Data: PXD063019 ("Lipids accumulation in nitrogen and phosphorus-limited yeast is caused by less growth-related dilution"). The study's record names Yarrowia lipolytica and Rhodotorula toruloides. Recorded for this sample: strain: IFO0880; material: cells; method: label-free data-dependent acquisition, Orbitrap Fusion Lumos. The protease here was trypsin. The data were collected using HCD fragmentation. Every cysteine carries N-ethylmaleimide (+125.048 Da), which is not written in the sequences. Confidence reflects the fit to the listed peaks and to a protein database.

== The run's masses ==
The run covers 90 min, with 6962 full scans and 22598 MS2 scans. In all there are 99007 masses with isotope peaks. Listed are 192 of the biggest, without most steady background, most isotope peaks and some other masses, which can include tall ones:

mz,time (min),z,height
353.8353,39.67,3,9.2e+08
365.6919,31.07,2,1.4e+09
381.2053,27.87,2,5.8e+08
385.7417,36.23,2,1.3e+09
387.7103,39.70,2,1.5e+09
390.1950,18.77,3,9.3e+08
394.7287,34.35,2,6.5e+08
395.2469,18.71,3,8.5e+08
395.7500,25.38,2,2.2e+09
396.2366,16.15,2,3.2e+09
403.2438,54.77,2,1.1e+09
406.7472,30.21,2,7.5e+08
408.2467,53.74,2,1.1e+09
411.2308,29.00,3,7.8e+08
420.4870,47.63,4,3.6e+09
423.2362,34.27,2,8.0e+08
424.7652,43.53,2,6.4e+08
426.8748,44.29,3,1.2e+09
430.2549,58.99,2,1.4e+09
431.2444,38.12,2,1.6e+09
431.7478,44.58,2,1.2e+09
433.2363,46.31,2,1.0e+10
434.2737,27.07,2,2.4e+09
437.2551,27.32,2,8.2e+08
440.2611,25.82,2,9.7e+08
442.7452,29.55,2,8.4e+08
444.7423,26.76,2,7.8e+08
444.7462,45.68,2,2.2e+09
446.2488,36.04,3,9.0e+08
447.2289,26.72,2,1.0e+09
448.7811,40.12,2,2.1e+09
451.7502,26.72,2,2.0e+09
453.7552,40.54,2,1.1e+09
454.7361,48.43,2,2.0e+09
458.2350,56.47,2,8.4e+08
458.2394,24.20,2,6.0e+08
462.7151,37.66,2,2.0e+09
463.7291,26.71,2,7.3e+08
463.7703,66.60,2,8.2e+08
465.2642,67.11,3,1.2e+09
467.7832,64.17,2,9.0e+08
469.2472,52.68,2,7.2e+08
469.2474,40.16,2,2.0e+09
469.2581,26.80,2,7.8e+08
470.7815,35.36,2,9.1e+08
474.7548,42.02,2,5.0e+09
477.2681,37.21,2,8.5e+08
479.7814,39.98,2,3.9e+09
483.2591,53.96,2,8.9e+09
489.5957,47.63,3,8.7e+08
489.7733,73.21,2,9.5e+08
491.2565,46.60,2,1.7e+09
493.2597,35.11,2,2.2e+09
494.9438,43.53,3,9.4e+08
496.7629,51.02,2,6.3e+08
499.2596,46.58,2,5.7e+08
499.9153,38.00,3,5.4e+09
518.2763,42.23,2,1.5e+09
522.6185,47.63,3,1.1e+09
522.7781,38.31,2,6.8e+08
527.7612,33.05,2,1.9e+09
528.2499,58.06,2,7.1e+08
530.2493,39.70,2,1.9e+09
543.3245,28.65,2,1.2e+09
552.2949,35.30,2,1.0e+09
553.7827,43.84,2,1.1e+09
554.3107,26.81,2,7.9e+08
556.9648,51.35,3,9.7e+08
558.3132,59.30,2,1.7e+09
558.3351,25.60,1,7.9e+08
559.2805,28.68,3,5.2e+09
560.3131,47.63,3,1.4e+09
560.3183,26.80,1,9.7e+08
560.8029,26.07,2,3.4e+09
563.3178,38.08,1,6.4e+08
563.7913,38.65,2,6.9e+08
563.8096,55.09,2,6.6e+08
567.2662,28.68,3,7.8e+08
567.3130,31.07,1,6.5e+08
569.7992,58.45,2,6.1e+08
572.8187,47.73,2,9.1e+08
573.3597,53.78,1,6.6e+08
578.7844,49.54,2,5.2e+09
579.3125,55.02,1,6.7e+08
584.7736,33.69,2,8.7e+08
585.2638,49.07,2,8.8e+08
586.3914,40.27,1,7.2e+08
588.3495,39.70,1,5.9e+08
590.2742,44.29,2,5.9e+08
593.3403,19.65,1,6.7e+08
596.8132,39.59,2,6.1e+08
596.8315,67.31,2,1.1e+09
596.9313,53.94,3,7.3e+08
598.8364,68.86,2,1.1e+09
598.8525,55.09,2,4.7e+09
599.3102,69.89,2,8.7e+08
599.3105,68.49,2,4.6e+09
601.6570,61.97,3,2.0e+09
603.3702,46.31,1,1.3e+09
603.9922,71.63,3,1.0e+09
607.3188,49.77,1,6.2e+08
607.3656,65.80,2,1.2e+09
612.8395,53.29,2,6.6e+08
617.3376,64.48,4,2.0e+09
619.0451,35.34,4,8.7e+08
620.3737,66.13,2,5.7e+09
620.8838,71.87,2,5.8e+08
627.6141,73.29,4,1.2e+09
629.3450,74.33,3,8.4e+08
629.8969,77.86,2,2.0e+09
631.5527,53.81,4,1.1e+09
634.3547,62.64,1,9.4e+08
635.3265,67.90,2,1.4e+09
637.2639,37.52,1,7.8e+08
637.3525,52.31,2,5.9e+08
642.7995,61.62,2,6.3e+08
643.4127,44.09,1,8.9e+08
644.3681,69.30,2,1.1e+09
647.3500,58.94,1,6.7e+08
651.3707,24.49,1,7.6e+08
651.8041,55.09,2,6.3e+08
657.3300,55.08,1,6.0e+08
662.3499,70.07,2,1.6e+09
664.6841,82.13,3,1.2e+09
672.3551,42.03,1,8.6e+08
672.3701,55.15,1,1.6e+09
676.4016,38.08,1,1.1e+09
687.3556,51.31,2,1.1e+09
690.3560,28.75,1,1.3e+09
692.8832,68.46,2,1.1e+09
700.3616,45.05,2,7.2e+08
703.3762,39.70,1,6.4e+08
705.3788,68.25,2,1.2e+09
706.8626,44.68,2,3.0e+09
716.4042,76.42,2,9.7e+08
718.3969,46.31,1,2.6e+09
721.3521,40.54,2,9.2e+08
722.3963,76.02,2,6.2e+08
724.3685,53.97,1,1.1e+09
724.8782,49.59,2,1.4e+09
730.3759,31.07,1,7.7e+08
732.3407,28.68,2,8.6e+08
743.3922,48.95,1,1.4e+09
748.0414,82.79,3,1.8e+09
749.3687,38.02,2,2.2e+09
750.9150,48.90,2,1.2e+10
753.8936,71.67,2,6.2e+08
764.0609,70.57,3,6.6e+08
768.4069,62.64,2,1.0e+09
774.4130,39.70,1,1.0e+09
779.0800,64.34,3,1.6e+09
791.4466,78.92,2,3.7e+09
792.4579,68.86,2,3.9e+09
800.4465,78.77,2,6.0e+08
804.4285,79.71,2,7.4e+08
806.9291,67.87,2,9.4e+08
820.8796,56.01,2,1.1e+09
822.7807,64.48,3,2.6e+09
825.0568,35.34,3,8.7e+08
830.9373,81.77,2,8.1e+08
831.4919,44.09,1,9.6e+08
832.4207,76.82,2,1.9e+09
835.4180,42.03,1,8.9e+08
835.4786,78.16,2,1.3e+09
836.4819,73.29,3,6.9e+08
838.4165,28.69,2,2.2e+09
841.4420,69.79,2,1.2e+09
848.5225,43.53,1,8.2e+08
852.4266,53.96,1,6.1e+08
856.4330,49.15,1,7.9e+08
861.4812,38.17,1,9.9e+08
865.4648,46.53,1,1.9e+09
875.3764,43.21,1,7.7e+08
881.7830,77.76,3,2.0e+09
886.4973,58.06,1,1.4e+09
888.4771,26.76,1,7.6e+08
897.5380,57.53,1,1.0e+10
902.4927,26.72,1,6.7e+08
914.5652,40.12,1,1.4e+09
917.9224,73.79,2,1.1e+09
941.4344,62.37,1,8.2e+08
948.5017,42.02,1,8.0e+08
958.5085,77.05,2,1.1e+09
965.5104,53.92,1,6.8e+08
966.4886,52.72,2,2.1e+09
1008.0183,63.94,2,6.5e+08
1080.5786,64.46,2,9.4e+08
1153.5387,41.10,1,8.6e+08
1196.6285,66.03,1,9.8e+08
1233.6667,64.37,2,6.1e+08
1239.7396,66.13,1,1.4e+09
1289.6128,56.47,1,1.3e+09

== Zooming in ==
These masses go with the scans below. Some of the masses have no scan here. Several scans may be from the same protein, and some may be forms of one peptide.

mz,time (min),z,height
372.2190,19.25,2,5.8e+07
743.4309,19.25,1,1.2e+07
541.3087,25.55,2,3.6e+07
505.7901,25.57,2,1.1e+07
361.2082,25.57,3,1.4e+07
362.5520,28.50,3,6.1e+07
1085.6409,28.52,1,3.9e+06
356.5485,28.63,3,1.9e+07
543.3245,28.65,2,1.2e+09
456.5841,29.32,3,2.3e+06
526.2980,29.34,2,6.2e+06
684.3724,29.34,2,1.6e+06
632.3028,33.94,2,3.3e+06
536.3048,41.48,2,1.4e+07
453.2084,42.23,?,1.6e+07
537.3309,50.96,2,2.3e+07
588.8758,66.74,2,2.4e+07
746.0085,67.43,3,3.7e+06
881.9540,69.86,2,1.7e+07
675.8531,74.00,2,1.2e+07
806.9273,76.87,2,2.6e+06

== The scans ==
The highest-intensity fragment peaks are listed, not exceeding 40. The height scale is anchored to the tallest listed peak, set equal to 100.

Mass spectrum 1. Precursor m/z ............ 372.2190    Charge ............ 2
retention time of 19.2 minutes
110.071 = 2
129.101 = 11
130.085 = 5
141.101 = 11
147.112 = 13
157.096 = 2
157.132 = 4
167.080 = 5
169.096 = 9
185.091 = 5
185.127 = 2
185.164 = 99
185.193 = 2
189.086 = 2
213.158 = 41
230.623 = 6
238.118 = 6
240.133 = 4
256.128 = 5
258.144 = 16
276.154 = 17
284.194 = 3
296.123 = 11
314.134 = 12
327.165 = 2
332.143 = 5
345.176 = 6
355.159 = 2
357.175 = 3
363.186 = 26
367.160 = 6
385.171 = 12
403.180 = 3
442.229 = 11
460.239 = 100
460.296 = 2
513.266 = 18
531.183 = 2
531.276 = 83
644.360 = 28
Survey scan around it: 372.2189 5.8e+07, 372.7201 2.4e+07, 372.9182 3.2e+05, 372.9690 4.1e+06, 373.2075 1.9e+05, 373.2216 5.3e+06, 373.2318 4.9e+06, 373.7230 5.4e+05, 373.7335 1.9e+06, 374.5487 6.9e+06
Proposed sequence: VLAPSEK
Match confidence: highly likely, 95%
Explained peaks:
m/z 129.10: y1-H2O
m/z 130.09: y1-NH3
m/z 141.10: internal AP-CO
m/z 147.11: y1
m/z 157.10: internal PS-CO
m/z 157.13: internal LA-CO
m/z 167.08: internal PS-H2O
m/z 169.10: internal AP
m/z 185.09: internal PS
m/z 185.13: internal LA
m/z 185.16: a2
m/z 213.16: b2
m/z 230.62: y4++
m/z 238.12: internal APS-H2O
m/z 256.13: internal APS
m/z 258.14: y2-H2O
m/z 276.15: y2
m/z 284.19: b3
m/z 296.12: internal PSE-H2O
m/z 314.13: internal PSE
m/z 345.18: y3-H2O
m/z 363.19: y3
m/z 385.17: internal APSE
m/z 442.23: y4-H2O
m/z 460.24: y4
m/z 513.27: y5-H2O
m/z 531.28: y5
m/z 644.36: y6

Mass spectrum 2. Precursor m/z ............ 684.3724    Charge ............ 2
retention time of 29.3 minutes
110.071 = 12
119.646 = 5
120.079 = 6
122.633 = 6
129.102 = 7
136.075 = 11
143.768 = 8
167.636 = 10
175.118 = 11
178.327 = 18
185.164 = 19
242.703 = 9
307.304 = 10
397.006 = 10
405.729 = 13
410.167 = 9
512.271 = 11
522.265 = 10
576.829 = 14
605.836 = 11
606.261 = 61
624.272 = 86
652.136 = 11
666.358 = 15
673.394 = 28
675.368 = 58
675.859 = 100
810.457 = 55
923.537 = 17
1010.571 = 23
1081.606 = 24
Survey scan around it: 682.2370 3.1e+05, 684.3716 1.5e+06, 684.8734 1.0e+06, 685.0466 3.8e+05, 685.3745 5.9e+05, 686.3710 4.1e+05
Proposed sequence: QSAASIHGQTLVR
Match confidence: almost certain, 99%
Explained peaks:
m/z 110.07: H immonium
m/z 175.12: y1
m/z 405.73: y7++
m/z 576.83: y11++
m/z 673.39: y6
m/z 675.37: p-H2O++
m/z 675.86: p-NH3++
m/z 810.46: y7
m/z 923.54: y8
m/z 1010.57: y9
m/z 1081.61: y10

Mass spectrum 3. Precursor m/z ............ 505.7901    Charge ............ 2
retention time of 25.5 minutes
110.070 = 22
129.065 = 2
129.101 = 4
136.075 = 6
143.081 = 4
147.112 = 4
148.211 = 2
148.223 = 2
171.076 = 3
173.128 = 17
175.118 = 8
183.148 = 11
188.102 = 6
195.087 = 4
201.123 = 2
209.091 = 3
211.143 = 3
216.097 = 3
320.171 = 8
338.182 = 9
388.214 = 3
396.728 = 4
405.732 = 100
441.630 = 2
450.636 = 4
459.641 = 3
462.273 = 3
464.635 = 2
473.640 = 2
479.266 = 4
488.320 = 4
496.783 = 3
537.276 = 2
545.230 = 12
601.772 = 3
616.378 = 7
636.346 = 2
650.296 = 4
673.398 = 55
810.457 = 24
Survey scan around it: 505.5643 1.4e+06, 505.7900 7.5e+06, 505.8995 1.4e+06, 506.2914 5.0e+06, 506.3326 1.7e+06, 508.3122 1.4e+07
Against scan 2, the neutral mass is about 357.16 Da lighter. The peaks in common include that scan's y1, y6, y7 and y7++.
Proposed sequence: SIHGQTLVR
Match confidence: almost certain, 99%
Explained peaks:
m/z 110.07: H immonium
m/z 173.13: a2
m/z 175.12: y1
m/z 195.09: internal HG
m/z 201.12: b2
m/z 320.17: b3-H2O
m/z 338.18: b3
m/z 396.73: y7-H2O++
m/z 405.73: y7++
m/z 462.27: y8++
m/z 488.32: y4
m/z 496.78: p-H2O++
m/z 616.38: y5
m/z 673.40: y6
m/z 810.46: y7

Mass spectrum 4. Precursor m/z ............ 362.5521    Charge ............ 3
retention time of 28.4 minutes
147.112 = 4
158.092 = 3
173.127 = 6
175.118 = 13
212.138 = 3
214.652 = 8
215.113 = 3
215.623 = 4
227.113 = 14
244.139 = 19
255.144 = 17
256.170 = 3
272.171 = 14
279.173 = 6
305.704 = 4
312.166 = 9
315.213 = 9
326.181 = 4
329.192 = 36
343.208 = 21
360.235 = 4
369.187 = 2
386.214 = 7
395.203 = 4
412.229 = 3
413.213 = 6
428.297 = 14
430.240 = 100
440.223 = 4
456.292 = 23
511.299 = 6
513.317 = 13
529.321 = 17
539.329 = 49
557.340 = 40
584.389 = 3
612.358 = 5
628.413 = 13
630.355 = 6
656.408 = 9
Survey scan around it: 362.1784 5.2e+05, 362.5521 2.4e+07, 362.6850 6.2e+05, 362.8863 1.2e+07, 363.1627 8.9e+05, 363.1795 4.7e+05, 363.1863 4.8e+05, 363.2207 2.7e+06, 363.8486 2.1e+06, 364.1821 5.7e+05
Proposed sequence: SRVITVTGPR
Match confidence: almost certain, 99%
Explained peaks:
m/z 158.09: y1-NH3
m/z 175.12: y1
m/z 215.62: y4++
m/z 227.11: b2-NH3
m/z 244.14: b2
m/z 255.14: y2-NH3
m/z 272.17: y2
m/z 279.17: b5++
m/z 312.17: y3-NH3
m/z 315.21: a3
m/z 326.18: b3-NH3
m/z 329.19: y3
m/z 343.21: b3
m/z 412.23: y4-H2O
m/z 413.21: y4-NH3
m/z 428.30: a4
m/z 430.24: y4
m/z 456.29: b4
m/z 511.30: y5-H2O
m/z 539.33: b5-H2O
m/z 557.34: b5
m/z 628.41: a6
m/z 630.36: y6
m/z 656.41: b6

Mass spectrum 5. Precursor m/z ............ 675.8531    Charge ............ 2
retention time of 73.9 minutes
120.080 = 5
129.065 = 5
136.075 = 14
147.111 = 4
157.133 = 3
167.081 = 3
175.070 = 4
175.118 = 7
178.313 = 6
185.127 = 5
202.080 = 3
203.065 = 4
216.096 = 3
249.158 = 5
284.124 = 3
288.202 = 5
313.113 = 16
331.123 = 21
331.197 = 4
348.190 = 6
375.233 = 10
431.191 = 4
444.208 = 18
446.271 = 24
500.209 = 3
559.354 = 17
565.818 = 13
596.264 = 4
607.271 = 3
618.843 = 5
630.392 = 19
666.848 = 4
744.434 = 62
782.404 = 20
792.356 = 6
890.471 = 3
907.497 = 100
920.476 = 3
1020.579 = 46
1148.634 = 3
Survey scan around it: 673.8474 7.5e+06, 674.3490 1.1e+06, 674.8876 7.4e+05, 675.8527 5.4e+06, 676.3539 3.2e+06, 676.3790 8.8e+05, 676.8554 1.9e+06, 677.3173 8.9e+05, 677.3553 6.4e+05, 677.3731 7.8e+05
Proposed sequence: DSQLYNAIASLR
Match confidence: almost certain, 99%
Explained peaks:
m/z 136.08: Y immonium
m/z 157.13: internal AI-CO
m/z 175.07: a2
m/z 175.12: y1
m/z 185.13: internal AI
m/z 203.07: b2
m/z 216.10: internal SQ
m/z 288.20: y2
m/z 313.11: b3-H2O
m/z 331.12: b3
m/z 375.23: y3
m/z 444.21: b4
m/z 446.27: y4
m/z 559.35: y5
m/z 565.82: y10-H2O++
m/z 607.27: b5
m/z 630.39: y6
m/z 666.85: p-H2O++
m/z 744.43: y7
m/z 792.36: b7
m/z 890.47: y8-NH3
m/z 907.50: y8
m/z 1020.58: y9
m/z 1148.63: y10

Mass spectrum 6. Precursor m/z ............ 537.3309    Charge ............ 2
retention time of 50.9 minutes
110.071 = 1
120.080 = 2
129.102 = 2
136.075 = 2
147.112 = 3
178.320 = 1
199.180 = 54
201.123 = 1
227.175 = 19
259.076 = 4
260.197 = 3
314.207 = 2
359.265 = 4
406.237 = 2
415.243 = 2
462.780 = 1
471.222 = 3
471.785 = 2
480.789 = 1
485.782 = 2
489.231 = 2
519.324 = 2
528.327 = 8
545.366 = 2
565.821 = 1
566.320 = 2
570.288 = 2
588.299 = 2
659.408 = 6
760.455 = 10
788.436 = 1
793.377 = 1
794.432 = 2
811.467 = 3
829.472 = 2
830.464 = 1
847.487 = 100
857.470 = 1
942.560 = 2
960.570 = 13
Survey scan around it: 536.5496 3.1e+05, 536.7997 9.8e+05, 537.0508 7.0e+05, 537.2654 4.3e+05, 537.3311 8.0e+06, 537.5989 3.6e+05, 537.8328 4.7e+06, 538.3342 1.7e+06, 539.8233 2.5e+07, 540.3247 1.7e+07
Proposed sequence: LLSTNSVVLK
Match confidence: almost certain, 99%
Explained peaks:
m/z 129.10: y1-H2O
m/z 147.11: y1
m/z 199.18: a2
m/z 201.12: internal LS
m/z 227.18: b2
m/z 260.20: y2
m/z 314.21: b3
m/z 359.27: y3
m/z 415.24: y8-H2O++
m/z 471.79: y9-H2O++
m/z 480.79: y9++
m/z 528.33: p-H2O++
m/z 545.37: y5
m/z 659.41: y6
m/z 760.46: y7
m/z 829.47: y8-H2O
m/z 830.46: y8-NH3
m/z 847.49: y8
m/z 942.56: y9-H2O
m/z 960.57: y9

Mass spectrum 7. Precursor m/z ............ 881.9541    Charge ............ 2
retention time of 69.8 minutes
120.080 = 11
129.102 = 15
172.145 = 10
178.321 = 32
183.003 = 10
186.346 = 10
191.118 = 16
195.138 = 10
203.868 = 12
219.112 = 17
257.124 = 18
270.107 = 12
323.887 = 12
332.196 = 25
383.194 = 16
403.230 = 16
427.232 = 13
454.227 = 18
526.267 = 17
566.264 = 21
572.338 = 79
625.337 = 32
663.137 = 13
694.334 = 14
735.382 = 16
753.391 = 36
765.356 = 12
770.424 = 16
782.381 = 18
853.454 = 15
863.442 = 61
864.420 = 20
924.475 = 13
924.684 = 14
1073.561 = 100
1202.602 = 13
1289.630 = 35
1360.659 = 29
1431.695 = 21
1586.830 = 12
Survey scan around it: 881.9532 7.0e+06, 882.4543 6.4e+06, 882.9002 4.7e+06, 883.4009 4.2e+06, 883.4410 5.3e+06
Proposed sequence: AFLAASEPSMSVPTLNK
Match confidence: highly likely, 90%
Explained peaks:
m/z 120.08: F immonium
m/z 129.10: y1-H2O
m/z 191.12: a2
m/z 219.11: b2
m/z 332.20: b3
m/z 403.23: b4
m/z 572.34: y5
m/z 1073.56: y10
m/z 1202.60: y11
m/z 1289.63: y12
m/z 1360.66: y13
m/z 1431.70: y14

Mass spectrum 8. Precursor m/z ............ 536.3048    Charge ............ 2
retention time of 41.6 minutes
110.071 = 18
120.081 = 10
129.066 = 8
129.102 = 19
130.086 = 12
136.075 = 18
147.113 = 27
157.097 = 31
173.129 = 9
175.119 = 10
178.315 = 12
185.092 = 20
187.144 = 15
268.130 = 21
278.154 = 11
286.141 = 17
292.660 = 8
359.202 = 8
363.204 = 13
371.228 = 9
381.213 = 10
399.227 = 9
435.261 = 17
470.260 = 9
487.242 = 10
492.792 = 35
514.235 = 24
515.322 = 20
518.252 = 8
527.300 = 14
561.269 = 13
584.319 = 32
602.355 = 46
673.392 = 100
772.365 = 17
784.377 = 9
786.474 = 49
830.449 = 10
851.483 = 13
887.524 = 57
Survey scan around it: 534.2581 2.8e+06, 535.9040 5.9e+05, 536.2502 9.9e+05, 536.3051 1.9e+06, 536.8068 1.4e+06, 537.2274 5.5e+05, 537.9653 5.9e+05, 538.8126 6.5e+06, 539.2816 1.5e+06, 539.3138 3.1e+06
Proposed sequence: SPTLASPSALK
Match confidence: almost certain, 99%
Explained peaks:
m/z 129.10: y1-H2O
m/z 130.09: y1-NH3
m/z 147.11: y1
m/z 157.10: a2
m/z 185.09: b2
m/z 268.13: b3-H2O
m/z 286.14: b3
m/z 371.23: a4
m/z 381.21: b4-H2O
m/z 399.23: b4
m/z 435.26: y9-H2O++
m/z 470.26: b5
m/z 492.79: y10++
m/z 515.32: y5
m/z 527.30: p-H2O++
m/z 602.36: y6
m/z 673.39: y7
m/z 786.47: y8
m/z 887.52: y9

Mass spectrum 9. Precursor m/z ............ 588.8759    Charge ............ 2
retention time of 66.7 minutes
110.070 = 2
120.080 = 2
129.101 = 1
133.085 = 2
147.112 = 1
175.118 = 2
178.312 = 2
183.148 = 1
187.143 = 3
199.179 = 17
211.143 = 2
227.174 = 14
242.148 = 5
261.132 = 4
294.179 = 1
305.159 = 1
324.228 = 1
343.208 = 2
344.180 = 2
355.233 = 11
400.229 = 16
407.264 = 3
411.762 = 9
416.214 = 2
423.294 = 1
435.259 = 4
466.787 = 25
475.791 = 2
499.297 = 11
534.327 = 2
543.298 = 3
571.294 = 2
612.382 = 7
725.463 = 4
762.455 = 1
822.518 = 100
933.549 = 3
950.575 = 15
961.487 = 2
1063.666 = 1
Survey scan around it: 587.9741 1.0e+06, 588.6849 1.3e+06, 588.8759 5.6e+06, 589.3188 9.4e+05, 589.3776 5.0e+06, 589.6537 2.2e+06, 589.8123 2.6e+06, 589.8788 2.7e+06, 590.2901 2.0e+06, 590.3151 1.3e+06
Proposed sequence: ILQPLLVGPAR
Match confidence: almost certain, 99%
Explained peaks:
m/z 175.12: y1
m/z 183.15: internal PL-CO
m/z 199.18: a2
m/z 211.14: internal PL
m/z 227.17: b2
m/z 242.15: internal LQ
m/z 324.23: internal PLL
m/z 343.21: y3
m/z 355.23: b3
m/z 400.23: y4
m/z 411.76: y8++
m/z 423.29: internal PLLV
m/z 435.26: b4-NH3
m/z 475.79: y9++
m/z 499.30: y5
m/z 612.38: y6
m/z 725.46: y7
m/z 822.52: y8
m/z 933.55: y9-NH3
m/z 950.58: y9
m/z 1063.67: y10

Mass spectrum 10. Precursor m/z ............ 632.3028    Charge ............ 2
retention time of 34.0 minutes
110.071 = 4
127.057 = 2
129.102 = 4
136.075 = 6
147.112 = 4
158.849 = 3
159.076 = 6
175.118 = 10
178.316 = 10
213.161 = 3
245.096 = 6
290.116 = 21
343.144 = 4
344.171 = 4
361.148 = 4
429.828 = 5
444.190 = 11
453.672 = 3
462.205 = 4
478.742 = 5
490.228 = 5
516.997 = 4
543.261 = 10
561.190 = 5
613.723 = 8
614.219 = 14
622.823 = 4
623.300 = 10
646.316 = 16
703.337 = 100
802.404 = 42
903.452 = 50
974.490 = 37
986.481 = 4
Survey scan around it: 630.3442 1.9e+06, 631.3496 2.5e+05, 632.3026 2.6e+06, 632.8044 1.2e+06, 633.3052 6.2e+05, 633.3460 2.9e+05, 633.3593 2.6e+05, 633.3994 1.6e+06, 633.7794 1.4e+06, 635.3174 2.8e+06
Proposed sequence: TGMATVGGVEGER
Match confidence: almost certain, 99%
Explained peaks:
m/z 159.08: b2
m/z 175.12: y1
m/z 290.12: b3
m/z 343.14: b4-H2O
m/z 361.15: b4
m/z 444.19: b5-H2O
m/z 462.21: b5
m/z 478.74: y10-H2O++
m/z 490.23: y4
m/z 543.26: b6-H2O
m/z 623.30: p-H2O++
m/z 646.32: y6
m/z 703.34: y7
m/z 802.40: y8
m/z 903.45: y9
m/z 974.49: y10

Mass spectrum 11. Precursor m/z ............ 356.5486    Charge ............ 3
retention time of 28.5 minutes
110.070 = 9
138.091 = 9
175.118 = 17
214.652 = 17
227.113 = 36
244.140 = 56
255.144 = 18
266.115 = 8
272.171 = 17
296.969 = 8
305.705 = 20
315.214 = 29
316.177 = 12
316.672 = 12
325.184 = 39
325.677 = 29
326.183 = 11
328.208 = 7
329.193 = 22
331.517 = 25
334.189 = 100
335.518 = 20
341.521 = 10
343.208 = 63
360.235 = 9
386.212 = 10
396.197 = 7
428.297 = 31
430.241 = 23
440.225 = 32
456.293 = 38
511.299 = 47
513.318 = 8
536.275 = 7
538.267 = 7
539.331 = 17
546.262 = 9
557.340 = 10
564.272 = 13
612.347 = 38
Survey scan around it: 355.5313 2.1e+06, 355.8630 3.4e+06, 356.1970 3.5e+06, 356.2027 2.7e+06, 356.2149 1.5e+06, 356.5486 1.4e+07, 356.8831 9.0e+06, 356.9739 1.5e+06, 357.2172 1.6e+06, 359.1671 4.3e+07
Proposed sequence: SRVITVT(-h2o)GPR
Match confidence: about even, 45%
Other contenders: SRVIT(-h2o)VTGPR [less likely, 5%]
The fragments leave the site open.
Explained peaks, assuming the first:
m/z 175.12: y1
m/z 227.11: b2-NH3
m/z 244.14: b2
m/z 255.14: y2-NH3
m/z 272.17: y2
m/z 315.21: a3
m/z 326.18: b3-NH3
m/z 329.19: y3
m/z 343.21: b3
m/z 428.30: a4
m/z 456.29: b4
m/z 511.30: y5
m/z 539.33: b5-H2O
m/z 557.34: b5
m/z 612.35: y6

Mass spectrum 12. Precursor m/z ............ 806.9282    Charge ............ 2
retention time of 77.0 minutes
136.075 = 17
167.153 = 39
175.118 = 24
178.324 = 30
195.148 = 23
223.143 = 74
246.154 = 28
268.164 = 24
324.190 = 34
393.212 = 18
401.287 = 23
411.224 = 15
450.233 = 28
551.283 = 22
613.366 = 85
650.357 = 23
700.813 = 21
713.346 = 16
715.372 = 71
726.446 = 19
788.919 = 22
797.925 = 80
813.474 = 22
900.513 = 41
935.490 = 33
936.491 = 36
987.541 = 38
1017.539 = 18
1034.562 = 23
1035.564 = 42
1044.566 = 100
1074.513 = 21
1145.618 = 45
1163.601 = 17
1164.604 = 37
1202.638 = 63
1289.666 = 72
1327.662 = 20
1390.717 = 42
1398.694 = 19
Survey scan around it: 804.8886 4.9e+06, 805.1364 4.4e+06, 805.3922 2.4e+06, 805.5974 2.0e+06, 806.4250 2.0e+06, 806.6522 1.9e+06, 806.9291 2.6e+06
Proposed sequence: LTAYEVDAVLAQYR selected as M+1
Match confidence: more likely than not, 80%
Explained peaks:
m/z 136.08: Y immonium
m/z 175.12: y1
m/z 268.16: b3-H2O
m/z 650.36: y5
m/z 935.49: y8
m/z 936.49: y8 isotope
m/z 1017.54: y9-NH3
m/z 1034.56: y9
m/z 1035.56: y9 isotope
m/z 1163.60: y10
m/z 1164.60: y10 isotope

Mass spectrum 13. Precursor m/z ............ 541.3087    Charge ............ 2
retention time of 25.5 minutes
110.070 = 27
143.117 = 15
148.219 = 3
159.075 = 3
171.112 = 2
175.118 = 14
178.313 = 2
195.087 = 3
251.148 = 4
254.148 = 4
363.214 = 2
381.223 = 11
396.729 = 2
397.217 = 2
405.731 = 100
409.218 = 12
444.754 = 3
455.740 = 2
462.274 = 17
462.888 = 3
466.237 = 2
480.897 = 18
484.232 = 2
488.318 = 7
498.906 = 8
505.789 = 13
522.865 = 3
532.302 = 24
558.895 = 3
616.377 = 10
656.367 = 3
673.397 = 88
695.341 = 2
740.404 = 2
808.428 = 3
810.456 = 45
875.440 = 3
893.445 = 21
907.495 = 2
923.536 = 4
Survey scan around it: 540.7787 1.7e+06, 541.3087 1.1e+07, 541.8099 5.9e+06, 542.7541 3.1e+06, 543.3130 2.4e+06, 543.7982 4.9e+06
Relative to scan 3, the neutral mass is about 71.04 Da heavier. The two peak together, so the shorter may have broken off the longer in the ion source. The peaks in common include that scan's y1, y4, y5, y6, y7, y7++ and y8++. Moved by the same mass: scan 3's b3 to 409.22 (b4 here).
Proposed sequence: ASIHGQTLVR
Match confidence: almost certain, 99%
Explained peaks:
m/z 110.07: H immonium
m/z 159.08: b2
m/z 175.12: y1
m/z 195.09: internal HG
m/z 251.15: internal IH
m/z 254.15: b3-H2O
m/z 381.22: a4
m/z 396.73: y7-H2O++
m/z 397.22: y7-NH3++
m/z 405.73: y7++
m/z 409.22: b4
m/z 462.27: y8++
m/z 466.24: b5
m/z 488.32: y4
m/z 505.79: y9++
m/z 532.30: p-H2O++
m/z 616.38: y5
m/z 656.37: y6-NH3
m/z 673.40: y6
m/z 695.34: b7
m/z 808.43: b8
m/z 810.46: y7
m/z 907.50: b9
m/z 923.54: y8

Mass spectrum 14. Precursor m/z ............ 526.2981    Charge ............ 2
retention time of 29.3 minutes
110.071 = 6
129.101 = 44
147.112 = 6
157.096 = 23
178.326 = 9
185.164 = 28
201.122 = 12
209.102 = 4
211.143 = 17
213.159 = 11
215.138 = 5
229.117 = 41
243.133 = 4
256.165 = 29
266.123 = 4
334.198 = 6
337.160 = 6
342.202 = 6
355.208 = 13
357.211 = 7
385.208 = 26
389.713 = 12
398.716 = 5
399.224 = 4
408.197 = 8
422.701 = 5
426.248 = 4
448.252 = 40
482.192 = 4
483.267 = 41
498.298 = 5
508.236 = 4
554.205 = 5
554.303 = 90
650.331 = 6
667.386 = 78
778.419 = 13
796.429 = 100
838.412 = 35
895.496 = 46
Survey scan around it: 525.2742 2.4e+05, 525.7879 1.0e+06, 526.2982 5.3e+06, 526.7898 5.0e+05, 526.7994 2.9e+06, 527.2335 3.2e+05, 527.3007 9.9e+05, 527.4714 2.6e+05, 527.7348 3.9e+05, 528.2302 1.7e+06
Proposed sequence: GVVEIAGAHAK
Match confidence: almost certain, 99%
Explained peaks:
m/z 110.07: H immonium
m/z 129.10: a2
m/z 147.11: y1
m/z 157.10: b2
m/z 201.12: y2-NH3
m/z 209.10: internal AH
m/z 215.14: internal EI-CO
m/z 229.12: internal VE
m/z 243.13: internal EI
m/z 256.17: b3
m/z 266.12: internal GAH
m/z 334.20: y7++
m/z 337.16: internal AGAH
m/z 342.20: internal VEI
m/z 355.21: y3
m/z 357.21: a4
m/z 385.21: b4
m/z 389.71: y8-H2O++
m/z 398.72: y8++
m/z 426.25: y4
m/z 448.25: y9++
m/z 483.27: y5
m/z 554.30: y6
m/z 667.39: y7
m/z 778.42: y8-H2O
m/z 796.43: y8
m/z 895.50: y9

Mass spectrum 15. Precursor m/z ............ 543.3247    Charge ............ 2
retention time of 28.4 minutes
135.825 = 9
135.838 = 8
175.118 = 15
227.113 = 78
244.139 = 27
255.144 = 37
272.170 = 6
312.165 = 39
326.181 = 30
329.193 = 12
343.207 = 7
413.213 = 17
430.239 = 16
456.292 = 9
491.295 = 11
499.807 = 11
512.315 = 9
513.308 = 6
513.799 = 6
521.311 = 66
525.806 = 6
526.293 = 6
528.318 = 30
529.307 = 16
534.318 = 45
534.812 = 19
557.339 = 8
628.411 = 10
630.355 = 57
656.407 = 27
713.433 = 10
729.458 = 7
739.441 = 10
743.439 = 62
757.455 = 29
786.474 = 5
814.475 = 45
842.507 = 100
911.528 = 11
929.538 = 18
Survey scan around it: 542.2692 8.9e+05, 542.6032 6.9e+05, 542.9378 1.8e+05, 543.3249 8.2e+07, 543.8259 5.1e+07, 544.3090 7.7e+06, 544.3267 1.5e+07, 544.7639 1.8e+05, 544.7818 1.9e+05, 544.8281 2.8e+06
The same neutral mass as scan 4, at another charge and at about the same time. Recurring here: scan 4's b4, b5, b6, y1, y2, y3, y4 and y6.
Proposed sequence: SRVITVTGPR
Match confidence: almost certain, 99%
Explained peaks:
m/z 175.12: y1
m/z 227.11: b2-NH3
m/z 244.14: b2
m/z 255.14: y2-NH3
m/z 272.17: y2
m/z 312.17: y3-NH3
m/z 326.18: b3-NH3
m/z 329.19: y3
m/z 343.21: b3
m/z 413.21: y4-NH3
m/z 430.24: y4
m/z 456.29: b4
m/z 491.30: y9-NH3++
m/z 499.81: y9++
m/z 529.31: y5
m/z 534.32: p-H2O++
m/z 534.81: p-NH3++
m/z 557.34: b5
m/z 628.41: a6
m/z 630.36: y6
m/z 656.41: b6
m/z 729.46: a7
m/z 739.44: b7-H2O
m/z 743.44: y7
m/z 757.46: b7
m/z 814.48: b8
m/z 842.51: y8
m/z 911.53: b9

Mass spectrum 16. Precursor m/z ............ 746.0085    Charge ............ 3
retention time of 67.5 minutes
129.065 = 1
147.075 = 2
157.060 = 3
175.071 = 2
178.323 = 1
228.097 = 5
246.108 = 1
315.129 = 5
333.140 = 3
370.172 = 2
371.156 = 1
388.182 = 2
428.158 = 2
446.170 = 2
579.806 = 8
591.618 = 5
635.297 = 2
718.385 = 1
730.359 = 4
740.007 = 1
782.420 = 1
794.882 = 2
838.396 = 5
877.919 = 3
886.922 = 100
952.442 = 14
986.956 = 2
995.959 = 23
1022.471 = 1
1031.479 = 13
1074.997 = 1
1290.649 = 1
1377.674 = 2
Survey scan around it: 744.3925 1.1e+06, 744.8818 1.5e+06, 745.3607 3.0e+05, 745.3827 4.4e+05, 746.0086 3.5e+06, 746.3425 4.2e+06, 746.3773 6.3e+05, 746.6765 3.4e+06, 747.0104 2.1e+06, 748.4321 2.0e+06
Proposed sequence: SSASMPSEWDGRYPSIYFR
Match confidence: almost certain, 99%
Explained peaks:
m/z 147.08: a2
m/z 157.06: b2-H2O
m/z 175.07: b2
m/z 228.10: b3-H2O
m/z 246.11: b3
m/z 315.13: b4-H2O
m/z 333.14: b4
m/z 446.17: b5-H2O
m/z 579.81: y9++
m/z 730.36: y11++
m/z 740.01: p-H2O+++
m/z 782.42: y6
m/z 794.88: y12++
m/z 838.40: y13++
m/z 877.92: y14-H2O++
m/z 886.92: y14++
m/z 952.44: y15++
m/z 986.96: y16-H2O++
m/z 995.96: y16++
m/z 1022.47: y17-H2O++
m/z 1031.48: y17++
m/z 1075.00: y18++

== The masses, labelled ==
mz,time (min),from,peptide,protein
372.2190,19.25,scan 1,VLAPSEK,BY PROTMAP: gi|647397136|emb|CDR39931.1| RHTO0S04e12200g1_1 [Rhodosporidium toruloides] (A0A0K3CJT5)
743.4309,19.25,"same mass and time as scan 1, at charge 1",VLAPSEK,BY PROTMAP: gi|647397136|emb|CDR39931.1| RHTO0S04e12200g1_1 [Rhodosporidium toruloides] (A0A0K3CJT5)
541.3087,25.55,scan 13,ASIHGQTLVR,BY PROTMAP: gi|647397136|emb|CDR39931.1| RHTO0S04e12200g1_1 [Rhodosporidium toruloides] (A0A0K3CJT5)
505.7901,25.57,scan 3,SIHGQTLVR,BY PROTMAP: gi|647397136|emb|CDR39931.1| RHTO0S04e12200g1_1 [Rhodosporidium toruloides] (A0A0K3CJT5)
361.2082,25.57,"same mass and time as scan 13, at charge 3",ASIHGQTLVR,BY PROTMAP: gi|647397136|emb|CDR39931.1| RHTO0S04e12200g1_1 [Rhodosporidium toruloides] (A0A0K3CJT5)
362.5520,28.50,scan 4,SRVITVTGPR,BY PROTMAP: gi|647397136|emb|CDR39931.1| RHTO0S04e12200g1_1 [Rhodosporidium toruloides] (A0A0K3CJT5)
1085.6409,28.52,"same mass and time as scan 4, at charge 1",SRVITVTGPR,BY PROTMAP: gi|647397136|emb|CDR39931.1| RHTO0S04e12200g1_1 [Rhodosporidium toruloides] (A0A0K3CJT5)
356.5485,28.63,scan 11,SRVITVT(-h2o)GPR (only a guess),"BY PROTMAP: gi|647397136|emb|CDR39931.1| RHTO0S04e12200g1_1 [Rhodosporidium toruloides] (A0A0K3CJT5), if the peptide is right"
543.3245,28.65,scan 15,SRVITVTGPR,BY PROTMAP: gi|647397136|emb|CDR39931.1| RHTO0S04e12200g1_1 [Rhodosporidium toruloides] (A0A0K3CJT5)
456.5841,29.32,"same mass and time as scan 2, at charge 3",QSAASIHGQTLVR,BY PROTMAP: gi|647397136|emb|CDR39931.1| RHTO0S04e12200g1_1 [Rhodosporidium toruloides] (A0A0K3CJT5)
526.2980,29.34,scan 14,GVVEIAGAHAK,BY PROTMAP: gi|472586237|gb|EMS23765.1| glycosyltransferase family 90 protein [Rhodosporidium toruloides NP11] gi|647397677|emb|CDR40913.1| RHTO0S05e08724g1_1 [Rhodosporidium toruloides] (A0A0K3CSM7)
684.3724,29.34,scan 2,QSAASIHGQTLVR,BY PROTMAP: gi|647397136|emb|CDR39931.1| RHTO0S04e12200g1_1 [Rhodosporidium toruloides] (A0A0K3CJT5)
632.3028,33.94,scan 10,TGMATVGGVEGER,non-specific serine/threonine protein kinase (A0A0K3C8B4)
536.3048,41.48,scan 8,SPTLASPSALK,Chromatin remodeling complex subunit (A0A2T0A5F8)
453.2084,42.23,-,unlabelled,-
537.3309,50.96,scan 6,LLSTNSVVLK,BY PROTMAP: gi|472586237|gb|EMS23765.1| glycosyltransferase family 90 protein [Rhodosporidium toruloides NP11] gi|647397677|emb|CDR40913.1| RHTO0S05e08724g1_1 [Rhodosporidium toruloides] (A0A0K3CSM7)
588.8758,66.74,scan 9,ILQPLLVGPAR,"von Willebrand factor, type A domain containing protein (A0A511KMA4)"
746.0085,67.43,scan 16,SSASMPSEWDGRYPSIYFR,Uncharacterized protein (A0A0K3CE51)
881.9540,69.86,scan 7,AFLAASEPSMSVPTLNK,Chromatin remodeling complex subunit (A0A2T0A5F8)
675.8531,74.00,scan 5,DSQLYNAIASLR,Chromatin remodeling complex subunit (A0A2T0A5F8)
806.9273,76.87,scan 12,LTAYEVDAVLAQYR selected as M+1 (uncertain),"Uncharacterized protein (A0A0K3CE51), if the peptide is right"

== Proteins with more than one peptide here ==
- Scans 1, 2, 3, 4, 13 and 15: 5 peptides of BY PROTMAP: gi|647397136|emb|CDR39931.1| RHTO0S04e12200g1_1 [Rhodosporidium toruloides] (FGENESH: predicted gene_8.481, A0A0K3CJT5). These scans cover residues 22-31, 47-53 and 162-174 of its 200 residues. Scan 11 may belong here too.
- Scans 5, 7 and 8: 3 peptides of Chromatin remodeling complex subunit (AAT19DRAFT_16000, A0A2T0A5F8). These scans cover residues 874-890, 1062-1073 and 1819-1829 of its 1986 residues.
- Scans 6 and 14: 2 peptides of BY PROTMAP: gi|472586237|gb|EMS23765.1| glycosyltransferase family 90 protein [Rhodosporidium toruloides NP11] gi|647397677|emb|CDR40913.1| RHTO0S05e08724g1_1 [Rhodosporidium toruloides] (FGENESH: predicted gene_12.217, A0A0K3CSM7). These scans cover residues 343-353 and 651-660 of its 758 residues.